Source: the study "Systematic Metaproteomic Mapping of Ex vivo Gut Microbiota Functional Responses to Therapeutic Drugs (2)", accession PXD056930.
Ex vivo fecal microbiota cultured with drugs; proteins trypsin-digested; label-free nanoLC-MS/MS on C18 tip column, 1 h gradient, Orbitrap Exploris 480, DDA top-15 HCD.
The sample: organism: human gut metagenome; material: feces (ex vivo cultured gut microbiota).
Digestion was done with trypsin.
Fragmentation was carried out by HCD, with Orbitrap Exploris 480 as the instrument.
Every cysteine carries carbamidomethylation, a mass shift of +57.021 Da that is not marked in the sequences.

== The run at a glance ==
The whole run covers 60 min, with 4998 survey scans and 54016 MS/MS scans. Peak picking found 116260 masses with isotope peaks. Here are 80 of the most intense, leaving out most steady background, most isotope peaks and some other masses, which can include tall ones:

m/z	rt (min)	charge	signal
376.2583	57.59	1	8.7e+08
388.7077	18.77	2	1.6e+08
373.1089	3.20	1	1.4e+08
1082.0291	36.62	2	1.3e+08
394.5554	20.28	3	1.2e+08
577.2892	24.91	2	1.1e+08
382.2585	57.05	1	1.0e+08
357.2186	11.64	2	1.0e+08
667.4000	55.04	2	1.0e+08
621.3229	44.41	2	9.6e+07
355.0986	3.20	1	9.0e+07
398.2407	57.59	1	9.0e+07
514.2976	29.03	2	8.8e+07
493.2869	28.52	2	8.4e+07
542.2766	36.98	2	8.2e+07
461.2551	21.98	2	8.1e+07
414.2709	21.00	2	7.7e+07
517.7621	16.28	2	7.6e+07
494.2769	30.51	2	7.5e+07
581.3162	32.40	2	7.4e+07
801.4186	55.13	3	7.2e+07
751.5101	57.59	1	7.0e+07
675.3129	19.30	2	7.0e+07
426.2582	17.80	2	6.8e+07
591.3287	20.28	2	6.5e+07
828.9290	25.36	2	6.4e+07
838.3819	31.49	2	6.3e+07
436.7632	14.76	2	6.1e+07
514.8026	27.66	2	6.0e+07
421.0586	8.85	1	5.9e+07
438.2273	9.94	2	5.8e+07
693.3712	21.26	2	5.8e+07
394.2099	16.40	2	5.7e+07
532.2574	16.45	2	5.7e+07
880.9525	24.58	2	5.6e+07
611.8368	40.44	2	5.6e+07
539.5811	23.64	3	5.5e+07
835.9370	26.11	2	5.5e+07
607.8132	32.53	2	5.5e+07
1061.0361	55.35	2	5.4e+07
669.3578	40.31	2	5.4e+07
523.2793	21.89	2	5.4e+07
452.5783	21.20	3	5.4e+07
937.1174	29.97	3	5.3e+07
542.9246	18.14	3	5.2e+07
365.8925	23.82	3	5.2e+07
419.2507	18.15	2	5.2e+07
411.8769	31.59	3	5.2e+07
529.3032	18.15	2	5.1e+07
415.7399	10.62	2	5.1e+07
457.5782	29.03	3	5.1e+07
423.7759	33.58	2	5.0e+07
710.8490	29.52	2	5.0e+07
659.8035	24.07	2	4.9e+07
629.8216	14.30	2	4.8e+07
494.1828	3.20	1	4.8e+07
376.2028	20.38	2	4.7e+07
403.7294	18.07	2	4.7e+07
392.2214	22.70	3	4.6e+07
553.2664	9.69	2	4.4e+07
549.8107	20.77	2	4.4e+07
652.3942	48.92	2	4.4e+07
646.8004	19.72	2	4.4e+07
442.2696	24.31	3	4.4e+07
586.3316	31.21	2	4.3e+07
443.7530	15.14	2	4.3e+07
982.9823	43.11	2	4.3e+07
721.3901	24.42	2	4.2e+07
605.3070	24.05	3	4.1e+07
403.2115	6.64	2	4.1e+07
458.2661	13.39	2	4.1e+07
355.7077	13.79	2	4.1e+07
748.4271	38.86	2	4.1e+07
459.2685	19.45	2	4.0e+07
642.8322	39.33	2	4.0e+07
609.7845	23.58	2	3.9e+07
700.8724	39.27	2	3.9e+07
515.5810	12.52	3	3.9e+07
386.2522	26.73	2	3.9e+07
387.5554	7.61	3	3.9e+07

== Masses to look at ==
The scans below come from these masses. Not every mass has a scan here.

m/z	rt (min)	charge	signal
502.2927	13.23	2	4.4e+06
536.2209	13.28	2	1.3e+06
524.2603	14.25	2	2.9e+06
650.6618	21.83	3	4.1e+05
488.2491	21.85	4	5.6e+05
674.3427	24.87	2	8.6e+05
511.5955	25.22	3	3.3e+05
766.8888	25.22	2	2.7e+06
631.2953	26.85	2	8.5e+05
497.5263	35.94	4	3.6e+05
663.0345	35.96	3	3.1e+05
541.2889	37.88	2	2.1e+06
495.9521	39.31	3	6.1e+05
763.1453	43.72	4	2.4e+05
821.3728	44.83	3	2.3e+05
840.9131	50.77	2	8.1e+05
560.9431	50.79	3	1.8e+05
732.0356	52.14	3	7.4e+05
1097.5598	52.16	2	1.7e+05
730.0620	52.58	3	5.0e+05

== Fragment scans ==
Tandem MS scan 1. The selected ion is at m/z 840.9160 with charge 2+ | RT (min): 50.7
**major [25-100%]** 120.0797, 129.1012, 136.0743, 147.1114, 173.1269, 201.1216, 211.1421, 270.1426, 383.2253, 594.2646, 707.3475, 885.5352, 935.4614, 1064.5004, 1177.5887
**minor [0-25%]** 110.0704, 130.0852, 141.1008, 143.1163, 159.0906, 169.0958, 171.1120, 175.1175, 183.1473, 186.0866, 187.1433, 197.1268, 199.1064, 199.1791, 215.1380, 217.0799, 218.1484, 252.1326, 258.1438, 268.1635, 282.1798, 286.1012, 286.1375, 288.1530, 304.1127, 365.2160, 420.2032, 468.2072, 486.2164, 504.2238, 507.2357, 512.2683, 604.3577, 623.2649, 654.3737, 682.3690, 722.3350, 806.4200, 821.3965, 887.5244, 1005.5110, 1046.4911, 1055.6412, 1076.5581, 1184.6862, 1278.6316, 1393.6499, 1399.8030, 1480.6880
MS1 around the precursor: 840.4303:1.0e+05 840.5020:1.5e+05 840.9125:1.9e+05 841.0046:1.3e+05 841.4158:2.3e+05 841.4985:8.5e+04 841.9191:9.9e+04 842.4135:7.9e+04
Fragment assignments: 147.11 y1+ +K, 420.20 y4+ +SGE, 507.24 y5+ +S, 594.26 y6+ +S, 707.35 y7+ +L, 806.42 y8+ +V, 935.46 y9+ +E, 1064.50 y10+ +E, 1177.59 y11+ +L, 1278.63 y12+ +T, 1393.65 y13+ +D, 1480.69 y14+ +S, 201.12 b2+ +SL, 288.15 b3+ +S, 504.22 b5+ +DT, 129.10 y1-H2O+, 130.09 y1-NH3+, 258.14 y2-H2O+, 1046.49 y10-H2O+, 270.14 b3-H2O+, 486.22 b5-H2O+, 173.13 a2+, 187.14 internal TL-CO, 197.13 internal TL-H2O, 215.14 internal TL, 217.08 internal DT, 286.10 internal SDT-H2O, 304.11 internal SDT
Top hit: SLSDTLEEVLSSSGEK
Confidence: almost certain, 99%

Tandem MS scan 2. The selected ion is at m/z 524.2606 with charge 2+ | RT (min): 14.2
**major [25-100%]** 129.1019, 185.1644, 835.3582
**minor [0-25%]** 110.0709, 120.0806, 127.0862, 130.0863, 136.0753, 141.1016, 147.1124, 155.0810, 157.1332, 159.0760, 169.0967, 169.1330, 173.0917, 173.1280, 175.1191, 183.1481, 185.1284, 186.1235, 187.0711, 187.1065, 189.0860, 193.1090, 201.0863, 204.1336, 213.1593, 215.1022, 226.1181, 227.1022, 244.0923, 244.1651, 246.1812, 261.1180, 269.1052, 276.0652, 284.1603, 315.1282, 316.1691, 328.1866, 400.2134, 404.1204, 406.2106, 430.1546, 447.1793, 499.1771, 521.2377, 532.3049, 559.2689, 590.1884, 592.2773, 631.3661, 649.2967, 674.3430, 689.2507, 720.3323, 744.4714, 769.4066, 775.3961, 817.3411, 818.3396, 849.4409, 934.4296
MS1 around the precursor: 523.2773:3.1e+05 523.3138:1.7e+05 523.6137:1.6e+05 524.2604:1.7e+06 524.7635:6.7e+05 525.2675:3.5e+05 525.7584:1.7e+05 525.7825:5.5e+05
Fragment assignments: 147.11 y1+ +K, 246.18 y2+ +V, 406.21 y3+ +C, 521.24 y4+ +D, 592.28 y5+ +A, 649.30 y6+ +G, 720.33 y7+ +A, 835.36 y8+ +D, 934.43 y9+ +V, 213.16 b2+ +LV, 328.19 b3+ +D, 129.10 y1-H2O+, 130.09 y1-NH3+, 818.34 y8-NH3+, 185.16 a2+, 159.08 internal DA-CO, 187.07 internal DA, 187.11 internal VD-CO, 215.10 internal VD, 244.09 internal DAG, 276.07 internal DC, 315.13 internal DAGA, 404.12 internal GADC
Top hit: LVDAGADCVK
Confidence: almost certain, 99%

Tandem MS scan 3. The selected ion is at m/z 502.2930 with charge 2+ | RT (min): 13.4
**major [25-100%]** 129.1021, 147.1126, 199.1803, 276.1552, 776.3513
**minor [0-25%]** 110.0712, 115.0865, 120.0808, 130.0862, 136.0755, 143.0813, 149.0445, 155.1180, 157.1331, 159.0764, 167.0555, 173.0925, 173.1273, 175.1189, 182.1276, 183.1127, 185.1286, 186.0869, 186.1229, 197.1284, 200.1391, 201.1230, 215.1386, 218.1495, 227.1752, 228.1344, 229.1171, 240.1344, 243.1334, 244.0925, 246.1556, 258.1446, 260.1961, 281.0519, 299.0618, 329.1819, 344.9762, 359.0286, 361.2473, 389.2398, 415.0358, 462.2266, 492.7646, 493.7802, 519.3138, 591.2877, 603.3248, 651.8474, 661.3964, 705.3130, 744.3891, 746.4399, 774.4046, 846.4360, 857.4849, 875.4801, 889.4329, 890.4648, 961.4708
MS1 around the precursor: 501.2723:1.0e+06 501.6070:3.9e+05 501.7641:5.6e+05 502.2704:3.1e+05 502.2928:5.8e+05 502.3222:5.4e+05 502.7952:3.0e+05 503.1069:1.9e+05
Fragment assignments: 147.11 y1+ +K, 260.20 y2+ +L, 361.25 y3+ +T, 519.31 y5+ +SA, 746.44 y7+ +NI, 875.48 y8+ +E, 258.14 b2+ +KE, 744.39 b7+, 129.10 y1-H2O+, 130.09 y1-NH3+, 240.13 b2-H2O+, 493.78 precursor-NH3++
Top hit: KENISATLK
Confidence: almost certain, 99%

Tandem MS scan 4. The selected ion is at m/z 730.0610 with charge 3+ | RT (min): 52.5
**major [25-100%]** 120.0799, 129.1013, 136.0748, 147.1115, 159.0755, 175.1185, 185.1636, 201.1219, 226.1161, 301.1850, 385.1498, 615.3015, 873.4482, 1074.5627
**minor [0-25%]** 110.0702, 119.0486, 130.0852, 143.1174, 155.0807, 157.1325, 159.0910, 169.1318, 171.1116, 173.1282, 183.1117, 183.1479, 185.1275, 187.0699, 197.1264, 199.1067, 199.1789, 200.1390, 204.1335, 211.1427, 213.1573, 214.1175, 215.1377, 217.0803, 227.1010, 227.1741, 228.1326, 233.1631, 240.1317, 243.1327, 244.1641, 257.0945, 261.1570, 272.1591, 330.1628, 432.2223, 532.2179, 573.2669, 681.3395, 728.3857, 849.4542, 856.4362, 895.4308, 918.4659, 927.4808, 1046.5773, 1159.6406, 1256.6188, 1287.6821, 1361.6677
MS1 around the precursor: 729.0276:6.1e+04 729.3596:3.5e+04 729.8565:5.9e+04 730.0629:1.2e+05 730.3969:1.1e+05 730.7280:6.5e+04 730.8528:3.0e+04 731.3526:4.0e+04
Fragment assignments: 147.11 y1+ +K, 204.13 y2+ +G, 301.19 y3+ +P, 432.22 y4+ +M, 873.45 y9+, 159.08 b2+ +TG, 272.16 b3+ +L, 849.45 b8+, 1074.56 b10+ +PQ, 129.10 y1-H2O+, 130.09 y1-NH3+, 615.30 y6-NH3+, 244.16 a3+, 1046.58 a10+, 573.27 internal PGSSIM
Top hit: TGLSELILPQLQPGSSIMPGK and a sodium ion in place of a proton (+21.982 Da), position not fixed by the fragments
Confidence: about even, 40%

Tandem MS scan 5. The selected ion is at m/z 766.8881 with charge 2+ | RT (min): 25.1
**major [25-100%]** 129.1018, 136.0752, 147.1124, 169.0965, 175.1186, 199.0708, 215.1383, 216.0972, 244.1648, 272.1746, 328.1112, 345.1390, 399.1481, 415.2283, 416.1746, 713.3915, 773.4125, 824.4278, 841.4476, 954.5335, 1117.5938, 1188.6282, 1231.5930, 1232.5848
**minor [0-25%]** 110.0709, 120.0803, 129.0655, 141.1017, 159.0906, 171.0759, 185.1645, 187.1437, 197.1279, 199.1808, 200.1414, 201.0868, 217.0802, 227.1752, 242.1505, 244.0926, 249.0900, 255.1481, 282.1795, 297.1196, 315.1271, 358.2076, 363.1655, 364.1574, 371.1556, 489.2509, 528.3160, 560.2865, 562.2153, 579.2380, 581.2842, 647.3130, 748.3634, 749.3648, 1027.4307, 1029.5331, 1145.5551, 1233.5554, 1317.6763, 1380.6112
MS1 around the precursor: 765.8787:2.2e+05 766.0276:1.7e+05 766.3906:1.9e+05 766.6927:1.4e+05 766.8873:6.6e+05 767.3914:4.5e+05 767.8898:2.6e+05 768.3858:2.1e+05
Fragment assignments: 147.11 y1+ +K, 244.16 y2+ +P, 358.21 y3+ +N, 415.23 y4+ +G, 528.32 y5+ +L, 713.39 y7+ +GQ, 841.45 y8+ +Q, 954.53 y9+ +L, 1117.59 y10+ +Y, 1188.63 y11+ +A, 1317.68 y12+ +E, 216.10 b2+ +TN, 345.14 b3+ +E, 416.17 b4+ +A, 579.24 b5+ +Y, 129.10 y1-H2O+, 824.43 y8-NH3+, 199.07 b2-NH3+, 328.11 b3-NH3+, 399.15 b4-NH3+, 562.22 b5-NH3+, 201.09 internal EA, 242.15 internal LQ, 244.09 internal NE, 297.12 internal NEA-H2O, 315.13 internal NEA, 136.08 immonium Y
Top hit: TNEAYLQGQLGNPK
Confidence: almost certain, 99%

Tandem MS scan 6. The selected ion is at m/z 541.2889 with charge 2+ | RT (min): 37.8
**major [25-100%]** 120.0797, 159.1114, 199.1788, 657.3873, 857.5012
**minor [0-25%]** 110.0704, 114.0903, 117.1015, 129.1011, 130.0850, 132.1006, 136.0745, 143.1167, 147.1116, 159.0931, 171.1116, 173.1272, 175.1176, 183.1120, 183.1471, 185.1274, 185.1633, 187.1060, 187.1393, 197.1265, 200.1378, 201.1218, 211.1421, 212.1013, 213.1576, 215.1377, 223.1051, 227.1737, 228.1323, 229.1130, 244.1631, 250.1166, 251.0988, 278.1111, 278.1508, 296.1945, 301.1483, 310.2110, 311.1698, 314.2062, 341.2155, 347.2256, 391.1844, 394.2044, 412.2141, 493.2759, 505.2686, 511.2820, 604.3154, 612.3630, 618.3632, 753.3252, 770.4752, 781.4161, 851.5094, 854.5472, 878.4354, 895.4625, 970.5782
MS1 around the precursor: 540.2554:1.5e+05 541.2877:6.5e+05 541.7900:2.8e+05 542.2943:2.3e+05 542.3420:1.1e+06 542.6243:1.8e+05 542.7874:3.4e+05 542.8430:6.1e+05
Fragment assignments: 147.11 y1+ +K, 278.15 y2+ +M, 618.36 y5+ +LNL, 781.42 y6+ +Y, 895.46 y7+ +N, 187.11 b2+ +SV, 301.15 b3+ +N, 129.10 y1-H2O+, 130.09 y1-NH3+, 878.44 y7-NH3+, 159.11 a2+, 341.22 internal LNL, 136.07 immonium Y
Top hit: SVNYLNLMK
Confidence: almost certain, 99%

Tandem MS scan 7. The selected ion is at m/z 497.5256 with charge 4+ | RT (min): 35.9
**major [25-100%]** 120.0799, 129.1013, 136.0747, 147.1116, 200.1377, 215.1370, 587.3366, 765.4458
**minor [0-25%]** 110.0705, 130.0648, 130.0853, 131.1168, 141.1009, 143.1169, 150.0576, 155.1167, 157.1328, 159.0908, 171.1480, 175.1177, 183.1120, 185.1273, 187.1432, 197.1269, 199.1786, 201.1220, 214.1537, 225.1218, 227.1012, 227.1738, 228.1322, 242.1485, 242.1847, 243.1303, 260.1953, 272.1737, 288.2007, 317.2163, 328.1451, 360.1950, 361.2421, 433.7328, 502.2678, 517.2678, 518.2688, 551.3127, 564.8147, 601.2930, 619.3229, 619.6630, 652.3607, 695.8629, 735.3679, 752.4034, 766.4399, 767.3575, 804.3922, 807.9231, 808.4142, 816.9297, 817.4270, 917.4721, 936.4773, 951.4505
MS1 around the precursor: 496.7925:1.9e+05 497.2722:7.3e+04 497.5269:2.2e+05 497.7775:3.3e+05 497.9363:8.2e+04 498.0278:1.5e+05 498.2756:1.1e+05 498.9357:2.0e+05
Fragment assignments: 147.11 y1+ +K, 260.20 y2+ +L, 361.24 y3+ +T, 587.34 y5+ +PE, 564.81 y10++, 695.86 y12++ +FD, 752.40 y13++ +I, 816.93 y14++ +E, 242.15 b2+ +IQ, 129.10 y1-H2O+, 130.09 y1-NH3+, 242.18 y2-H2O+, 807.92 y14-H2O++, 808.41 y14-NH3++, 225.12 b2-NH3+, 214.15 a2+, 120.08 immonium F, 817.43 y14++ iso1
Top hit: IQLEIFDRDAAKPETLK
Confidence: almost certain, 99%

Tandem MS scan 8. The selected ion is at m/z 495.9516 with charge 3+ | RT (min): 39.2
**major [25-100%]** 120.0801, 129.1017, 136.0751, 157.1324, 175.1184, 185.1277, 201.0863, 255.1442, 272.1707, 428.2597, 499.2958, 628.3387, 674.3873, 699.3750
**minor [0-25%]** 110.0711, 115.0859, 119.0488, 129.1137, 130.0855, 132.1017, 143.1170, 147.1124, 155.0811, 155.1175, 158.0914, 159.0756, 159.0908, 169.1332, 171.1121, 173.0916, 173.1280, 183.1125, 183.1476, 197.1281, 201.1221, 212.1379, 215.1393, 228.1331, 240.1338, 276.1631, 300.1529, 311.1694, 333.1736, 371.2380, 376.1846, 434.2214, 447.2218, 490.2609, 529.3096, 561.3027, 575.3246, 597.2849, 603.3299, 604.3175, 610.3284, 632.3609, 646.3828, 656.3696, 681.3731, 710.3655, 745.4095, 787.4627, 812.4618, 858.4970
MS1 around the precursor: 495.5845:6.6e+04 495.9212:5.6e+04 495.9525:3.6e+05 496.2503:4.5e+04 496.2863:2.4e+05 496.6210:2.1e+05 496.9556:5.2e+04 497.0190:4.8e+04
Fragment assignments: 175.12 y1+ +R, 276.16 y2+ +T, 674.39 y6+, 787.46 y7+ +L, 858.50 y8+ +A, 215.14 b2+ +IT, 499.30 b4+ +QR, 628.34 b5+ +E, 699.38 b6+ +A, 812.46 b7+ +L, 656.37 b12++, 158.09 y1-NH3+, 371.24 y3-H2O+, 428.26 y4-H2O+, 197.13 b2-H2O+, 610.33 b5-H2O+, 681.37 b6-H2O+, 300.15 internal ALD, 129.11 immonium R
Top hit: ITQREALDLGLTR
Confidence: highly likely, 90%
Likely also present: KISWMEIYTGEK [z=3] - 147.11 y1+, 333.17 y3+, 434.22 y4+, 597.28 y5+, 710.37 y6+

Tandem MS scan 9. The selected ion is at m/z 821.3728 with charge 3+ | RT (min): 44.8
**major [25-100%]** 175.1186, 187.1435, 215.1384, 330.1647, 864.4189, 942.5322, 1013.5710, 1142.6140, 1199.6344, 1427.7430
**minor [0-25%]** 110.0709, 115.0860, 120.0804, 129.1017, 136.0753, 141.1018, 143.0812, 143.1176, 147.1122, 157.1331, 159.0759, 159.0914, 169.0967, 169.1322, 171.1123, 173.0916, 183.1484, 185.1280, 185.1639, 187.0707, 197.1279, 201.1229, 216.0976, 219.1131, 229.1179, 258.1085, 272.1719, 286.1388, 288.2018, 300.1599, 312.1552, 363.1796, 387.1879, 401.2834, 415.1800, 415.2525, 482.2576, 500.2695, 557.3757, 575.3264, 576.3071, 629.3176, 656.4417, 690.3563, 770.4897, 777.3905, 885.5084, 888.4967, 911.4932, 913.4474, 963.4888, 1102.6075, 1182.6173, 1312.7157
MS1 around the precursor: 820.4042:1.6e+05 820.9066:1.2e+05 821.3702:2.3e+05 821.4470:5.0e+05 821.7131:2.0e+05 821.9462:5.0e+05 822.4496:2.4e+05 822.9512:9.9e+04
Fragment assignments: 175.12 y1+ +R, 363.18 y3+ +GM, 575.33 y5+ +VI, 690.36 y6+ +D, 777.39 y7+ +S, 864.42 y8+ +S, 963.49 y9+ +V, 143.08 b2+ +AA, 115.09 a2+, 120.08 immonium F, 136.08 immonium Y
Top hit: AASSESFGYNEDQIVSSDVIGMR
Confidence: highly likely, 90%

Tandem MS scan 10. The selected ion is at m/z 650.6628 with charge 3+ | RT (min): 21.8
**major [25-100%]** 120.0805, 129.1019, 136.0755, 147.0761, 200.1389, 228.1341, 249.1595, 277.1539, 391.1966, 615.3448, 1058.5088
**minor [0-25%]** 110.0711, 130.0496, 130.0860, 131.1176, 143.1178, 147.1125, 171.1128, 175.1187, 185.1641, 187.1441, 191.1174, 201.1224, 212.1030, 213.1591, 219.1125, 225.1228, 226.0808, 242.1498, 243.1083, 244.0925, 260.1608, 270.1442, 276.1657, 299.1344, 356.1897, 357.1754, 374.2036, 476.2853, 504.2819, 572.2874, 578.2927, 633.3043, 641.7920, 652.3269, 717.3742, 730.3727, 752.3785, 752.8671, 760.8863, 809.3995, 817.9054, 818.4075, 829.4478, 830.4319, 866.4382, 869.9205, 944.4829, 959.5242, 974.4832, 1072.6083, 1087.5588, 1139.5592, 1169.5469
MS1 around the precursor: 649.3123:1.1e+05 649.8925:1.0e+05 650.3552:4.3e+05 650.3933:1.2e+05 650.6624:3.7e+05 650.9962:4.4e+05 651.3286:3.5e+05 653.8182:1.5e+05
Fragment assignments: 147.11 y1+ +K, 717.37 y12++, 760.89 y13++ +S, 817.91 y14++ +N, 866.44 y15++ +P, 219.11 b2+ +AF, 129.10 y1-H2O+, 130.09 y1-NH3+, 752.38 y13-NH3++, 809.40 y14-NH3++, 191.12 a2+, 120.08 immonium F, 818.41 y14++ iso1
Top hit: AFPNSPDENFSQKVNKK
Confidence: highly likely, 90%

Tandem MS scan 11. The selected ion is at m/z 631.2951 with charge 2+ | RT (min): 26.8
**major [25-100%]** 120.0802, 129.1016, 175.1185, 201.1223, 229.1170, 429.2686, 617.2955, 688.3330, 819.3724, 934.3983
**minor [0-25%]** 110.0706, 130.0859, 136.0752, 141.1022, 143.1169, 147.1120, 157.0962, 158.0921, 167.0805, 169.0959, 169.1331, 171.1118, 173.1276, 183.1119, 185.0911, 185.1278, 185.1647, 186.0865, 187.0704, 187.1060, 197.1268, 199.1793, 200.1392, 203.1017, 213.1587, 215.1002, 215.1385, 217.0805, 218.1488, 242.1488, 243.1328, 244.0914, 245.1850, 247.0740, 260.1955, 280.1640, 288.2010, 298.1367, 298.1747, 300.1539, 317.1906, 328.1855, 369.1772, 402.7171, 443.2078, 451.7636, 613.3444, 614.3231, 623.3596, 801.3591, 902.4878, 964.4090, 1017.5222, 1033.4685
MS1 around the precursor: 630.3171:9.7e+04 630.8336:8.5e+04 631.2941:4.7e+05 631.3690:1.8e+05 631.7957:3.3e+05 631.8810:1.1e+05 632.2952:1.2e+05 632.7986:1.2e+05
Fragment assignments: 175.12 y1+ +R, 317.19 y3+ +AA, 617.30 y6+ +GQD, 688.33 y7+ +A, 819.37 y8+ +M, 934.40 y9+ +D, 1033.47 y10+ +V, 229.12 b2+ +DL, 328.19 b3+ +V, 443.21 b4+ +D, 158.09 y1-NH3+, 801.36 y8-H2O+, 201.12 a2+, 185.16 internal LV-CO, 186.09 internal GQ, 187.07 internal DA, 187.11 internal VD-CO, 213.16 internal LV, 215.10 internal VD, 244.09 internal QD, 247.07 internal DM
Top hit: DLVDMAGQDAAR
Confidence: almost certain, 99%

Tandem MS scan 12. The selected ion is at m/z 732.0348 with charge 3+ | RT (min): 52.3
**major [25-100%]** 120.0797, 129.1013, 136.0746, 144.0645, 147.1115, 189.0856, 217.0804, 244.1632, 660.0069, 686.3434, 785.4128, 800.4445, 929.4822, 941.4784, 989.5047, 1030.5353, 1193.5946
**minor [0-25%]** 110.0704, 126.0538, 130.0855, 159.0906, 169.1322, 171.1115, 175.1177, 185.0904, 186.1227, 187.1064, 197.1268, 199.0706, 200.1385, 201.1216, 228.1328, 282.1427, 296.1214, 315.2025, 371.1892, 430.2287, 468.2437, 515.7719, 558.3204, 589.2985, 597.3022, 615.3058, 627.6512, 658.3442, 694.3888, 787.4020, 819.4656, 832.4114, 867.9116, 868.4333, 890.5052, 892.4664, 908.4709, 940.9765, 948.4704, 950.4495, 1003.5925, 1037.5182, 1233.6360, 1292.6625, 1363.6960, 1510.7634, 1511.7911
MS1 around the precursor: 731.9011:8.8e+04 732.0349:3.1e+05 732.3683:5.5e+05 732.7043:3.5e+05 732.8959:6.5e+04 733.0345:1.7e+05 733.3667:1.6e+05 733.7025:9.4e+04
Fragment assignments: 147.11 y1+ +K, 244.16 y2+ +P, 315.20 y3+ +A, 430.23 y4+ +D, 558.32 y5+ +K, 800.44 y7+ +LE, 929.48 y8+ +E, 1030.54 y9+ +T, 515.77 y9++, 1193.59 y10+ +Y, 597.30 y10++, 1292.66 y11+ +V, 1363.70 y12+ +A, 1510.76 y13+ +F, 940.98 y17++, 627.65 y17+++, 989.50 y18++ +P, 660.01 y18+++, 217.08 b2+ +DT, 129.10 y1-H2O+, 130.09 y1-NH3+, 199.07 b2-H2O+, 296.12 b3-H2O+, 189.09 a2+, 171.11 internal AV, 185.09 internal PS, 187.11 internal SV, 282.14 internal PPS, 371.19 internal PSSV, 468.24 internal PPSSV, 615.31 internal PPSSVF, 120.08 immonium F, 136.07 immonium Y, 941.48 y17++ iso1
Top hit: DTPPSSVFAVYTELEKDAPK
Confidence: almost certain, 99%

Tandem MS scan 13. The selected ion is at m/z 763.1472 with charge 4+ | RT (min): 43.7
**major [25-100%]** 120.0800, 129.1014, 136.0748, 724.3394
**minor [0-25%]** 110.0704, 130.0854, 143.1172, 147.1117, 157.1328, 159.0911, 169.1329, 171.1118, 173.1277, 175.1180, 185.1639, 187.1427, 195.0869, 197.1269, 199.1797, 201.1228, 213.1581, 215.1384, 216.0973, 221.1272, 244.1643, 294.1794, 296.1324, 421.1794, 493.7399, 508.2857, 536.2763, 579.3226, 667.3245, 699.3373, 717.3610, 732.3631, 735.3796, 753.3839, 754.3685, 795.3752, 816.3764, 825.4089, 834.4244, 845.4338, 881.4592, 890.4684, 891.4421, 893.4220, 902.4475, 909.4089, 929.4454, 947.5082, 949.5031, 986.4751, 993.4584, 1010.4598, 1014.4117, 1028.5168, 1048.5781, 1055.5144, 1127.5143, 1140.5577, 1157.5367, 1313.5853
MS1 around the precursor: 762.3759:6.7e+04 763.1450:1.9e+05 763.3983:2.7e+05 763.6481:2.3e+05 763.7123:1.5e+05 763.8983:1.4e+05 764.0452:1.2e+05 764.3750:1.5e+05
Fragment assignments: 147.11 y1+ +K, 294.18 y2+ +F, 536.28 y4+ +NQ, 667.32 y5+ +M, 724.34 y6+ +G, 795.38 y7+ +A, 909.41 y8+ +N, 1010.46 y9+ +T, 1157.54 y10+ +F, 195.09 b2+ +GH, 296.13 b3+ +T, 508.29 b5+ +IV, 579.32 b6+ +A, 753.38 b8+ +SS, 949.50 b10+ +PV, 1048.58 b11+ +V, 890.47 b18++, 129.10 y1-H2O+, 130.09 y1-NH3+, 1140.56 y21-NH3++, 735.38 b8-H2O+, 881.46 b18-H2O++, 143.12 internal VA-CO, 169.13 internal PV-CO, 171.11 internal VA, 185.16 internal IV-CO, 187.14 internal TI-CO, 197.13 internal PV, 213.16 internal IV, 215.14 internal TI, 216.10 internal TN, 421.18 internal PAHD, 110.07 immonium H, 120.08 immonium F
Top hit: GHTIVASSPVVPAHDPTLLFTNAGMNQFK
Confidence: almost certain, 99%

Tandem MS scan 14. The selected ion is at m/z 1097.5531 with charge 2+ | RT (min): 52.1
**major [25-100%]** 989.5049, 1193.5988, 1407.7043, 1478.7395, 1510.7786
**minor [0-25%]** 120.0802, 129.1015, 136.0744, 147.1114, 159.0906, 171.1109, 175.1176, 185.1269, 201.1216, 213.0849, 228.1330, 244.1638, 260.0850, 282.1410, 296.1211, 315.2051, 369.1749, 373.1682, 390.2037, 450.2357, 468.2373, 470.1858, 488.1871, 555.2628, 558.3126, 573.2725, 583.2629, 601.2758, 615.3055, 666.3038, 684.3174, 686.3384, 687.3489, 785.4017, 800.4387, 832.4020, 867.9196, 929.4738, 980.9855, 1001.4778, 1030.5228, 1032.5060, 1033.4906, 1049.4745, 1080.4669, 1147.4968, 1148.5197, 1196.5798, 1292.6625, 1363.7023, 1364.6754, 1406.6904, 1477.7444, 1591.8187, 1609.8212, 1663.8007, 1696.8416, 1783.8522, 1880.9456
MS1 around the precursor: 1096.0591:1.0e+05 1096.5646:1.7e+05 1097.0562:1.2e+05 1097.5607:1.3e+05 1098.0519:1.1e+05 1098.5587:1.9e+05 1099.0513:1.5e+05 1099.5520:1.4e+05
Same neutral mass as scan 12, in a different charge state and at about the same time. Shared peaks include scan 12's y7+, y8+, y9+, y10+, y11+, y12+, y13+ and y18++.
Fragment assignments: 147.11 y1+ +K, 244.16 y2+ +P, 315.21 y3+ +A, 558.31 y5+ +KD, 687.35 y6+ +E, 800.44 y7+ +L, 929.47 y8+ +E, 1030.52 y9+ +T, 1193.60 y10+ +Y, 1292.66 y11+ +V, 1363.70 y12+ +A, 1510.78 y13+ +F, 1609.82 y14+ +V, 1696.84 y15+ +S, 1880.95 y17+ +PS, 989.50 y18++ +P, 684.32 b7+, 1001.48 b10+ +FAV, 129.10 y1-H2O+, 1591.82 y14-H2O+, 980.99 y18-NH3++, 296.12 b3-H2O+, 666.30 b7-H2O+, 171.11 internal AV, 282.14 internal PPS, 369.17 internal PPSS, 373.17 internal EKD, 615.31 internal PPSSVF, 120.08 immonium F, 136.07 immonium Y
Top hit: DTPPSSVFAVYTELEKDAPK
Confidence: almost certain, 99%

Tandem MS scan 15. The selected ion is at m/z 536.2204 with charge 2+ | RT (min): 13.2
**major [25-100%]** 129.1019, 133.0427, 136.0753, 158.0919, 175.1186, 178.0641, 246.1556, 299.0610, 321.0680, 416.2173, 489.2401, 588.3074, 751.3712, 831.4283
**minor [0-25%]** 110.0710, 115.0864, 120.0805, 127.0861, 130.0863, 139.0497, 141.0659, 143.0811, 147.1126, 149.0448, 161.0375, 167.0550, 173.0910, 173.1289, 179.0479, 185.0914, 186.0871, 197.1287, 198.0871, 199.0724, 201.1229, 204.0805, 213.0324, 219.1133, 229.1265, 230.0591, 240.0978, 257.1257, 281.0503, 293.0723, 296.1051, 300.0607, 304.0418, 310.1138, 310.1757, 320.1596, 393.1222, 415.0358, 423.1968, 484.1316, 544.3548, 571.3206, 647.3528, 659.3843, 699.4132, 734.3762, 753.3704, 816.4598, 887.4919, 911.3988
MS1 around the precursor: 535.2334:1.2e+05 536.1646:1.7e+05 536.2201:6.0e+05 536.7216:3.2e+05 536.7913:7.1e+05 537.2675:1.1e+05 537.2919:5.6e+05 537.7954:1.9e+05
Fragment assignments: 175.12 y1+ +R, 246.16 y2+ +A, 489.24 y5+ +GAD, 588.31 y6+ +V, 751.37 y7+ +Y, 911.40 y8+ +C, 321.07 b2+ +CC, 484.13 b3+ +Y, 158.09 y1-NH3+, 229.13 y2-NH3+, 133.04 a1+, 293.07 a2+, 320.16 internal YVG, 136.08 immonium Y
Top hit: CCYVGADAR
Confidence: almost certain, 99%

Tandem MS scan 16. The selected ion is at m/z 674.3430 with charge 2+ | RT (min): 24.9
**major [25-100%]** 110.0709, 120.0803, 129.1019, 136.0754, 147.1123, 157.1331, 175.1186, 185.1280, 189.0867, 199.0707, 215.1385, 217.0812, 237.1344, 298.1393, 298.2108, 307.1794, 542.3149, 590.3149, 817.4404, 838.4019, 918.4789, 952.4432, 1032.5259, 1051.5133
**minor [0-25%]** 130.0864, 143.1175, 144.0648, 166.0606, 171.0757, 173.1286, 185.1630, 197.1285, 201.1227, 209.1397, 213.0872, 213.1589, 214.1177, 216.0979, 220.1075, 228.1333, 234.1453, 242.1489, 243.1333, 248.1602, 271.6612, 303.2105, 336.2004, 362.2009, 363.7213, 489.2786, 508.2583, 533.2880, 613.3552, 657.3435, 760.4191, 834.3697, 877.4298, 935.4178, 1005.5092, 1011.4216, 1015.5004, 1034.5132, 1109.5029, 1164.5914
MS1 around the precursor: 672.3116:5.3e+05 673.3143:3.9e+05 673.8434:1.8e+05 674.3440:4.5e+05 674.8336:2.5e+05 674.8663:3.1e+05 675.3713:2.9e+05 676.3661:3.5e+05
Fragment assignments: 147.11 y1+ +K, 234.15 y2+ +S, 533.29 y5+ +GLE, 590.31 y6+ +G, 760.42 y8+ +GL, 817.44 y9+ +G, 918.48 y10+ +T, 1032.53 y11+ +N, 217.08 b2+ +DT, 129.10 y1-H2O+, 130.09 y1-NH3+, 1015.50 y11-NH3+, 508.26 y11-NH3++, 199.07 b2-H2O+, 298.14 b3-H2O+, 189.09 a2+, 216.10 internal TGG, 228.13 internal GGL
Top hit: DTVNTGGLGGLESK
Confidence: almost certain, 99%

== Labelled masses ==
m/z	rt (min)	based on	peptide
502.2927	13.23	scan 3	KENISATLK
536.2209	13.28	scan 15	CCYVGADAR
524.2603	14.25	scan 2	LVDAGADCVK
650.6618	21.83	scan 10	AFPNSPDENFSQKVNKK
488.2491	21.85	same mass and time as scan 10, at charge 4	AFPNSPDENFSQKVNKK
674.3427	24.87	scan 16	DTVNTGGLGGLESK
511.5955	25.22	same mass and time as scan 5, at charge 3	TNEAYLQGQLGNPK
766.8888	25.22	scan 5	TNEAYLQGQLGNPK
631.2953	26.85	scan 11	DLVDMAGQDAAR
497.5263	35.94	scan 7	IQLEIFDRDAAKPETLK
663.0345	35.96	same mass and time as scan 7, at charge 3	IQLEIFDRDAAKPETLK
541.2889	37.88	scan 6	SVNYLNLMK
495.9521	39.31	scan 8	ITQREALDLGLTR
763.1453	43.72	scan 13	GHTIVASSPVVPAHDPTLLFTNAGMNQFK
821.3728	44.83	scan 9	AASSESFGYNEDQIVSSDVIGMR
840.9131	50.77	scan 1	SLSDTLEEVLSSSGEK
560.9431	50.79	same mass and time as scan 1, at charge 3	SLSDTLEEVLSSSGEK
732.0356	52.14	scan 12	DTPPSSVFAVYTELEKDAPK
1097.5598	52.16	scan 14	DTPPSSVFAVYTELEKDAPK
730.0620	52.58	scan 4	TGLSELILPQLQPGSSIMPGK + a sodium ion in place of a proton (+21.982 Da) (site open) (only a guess)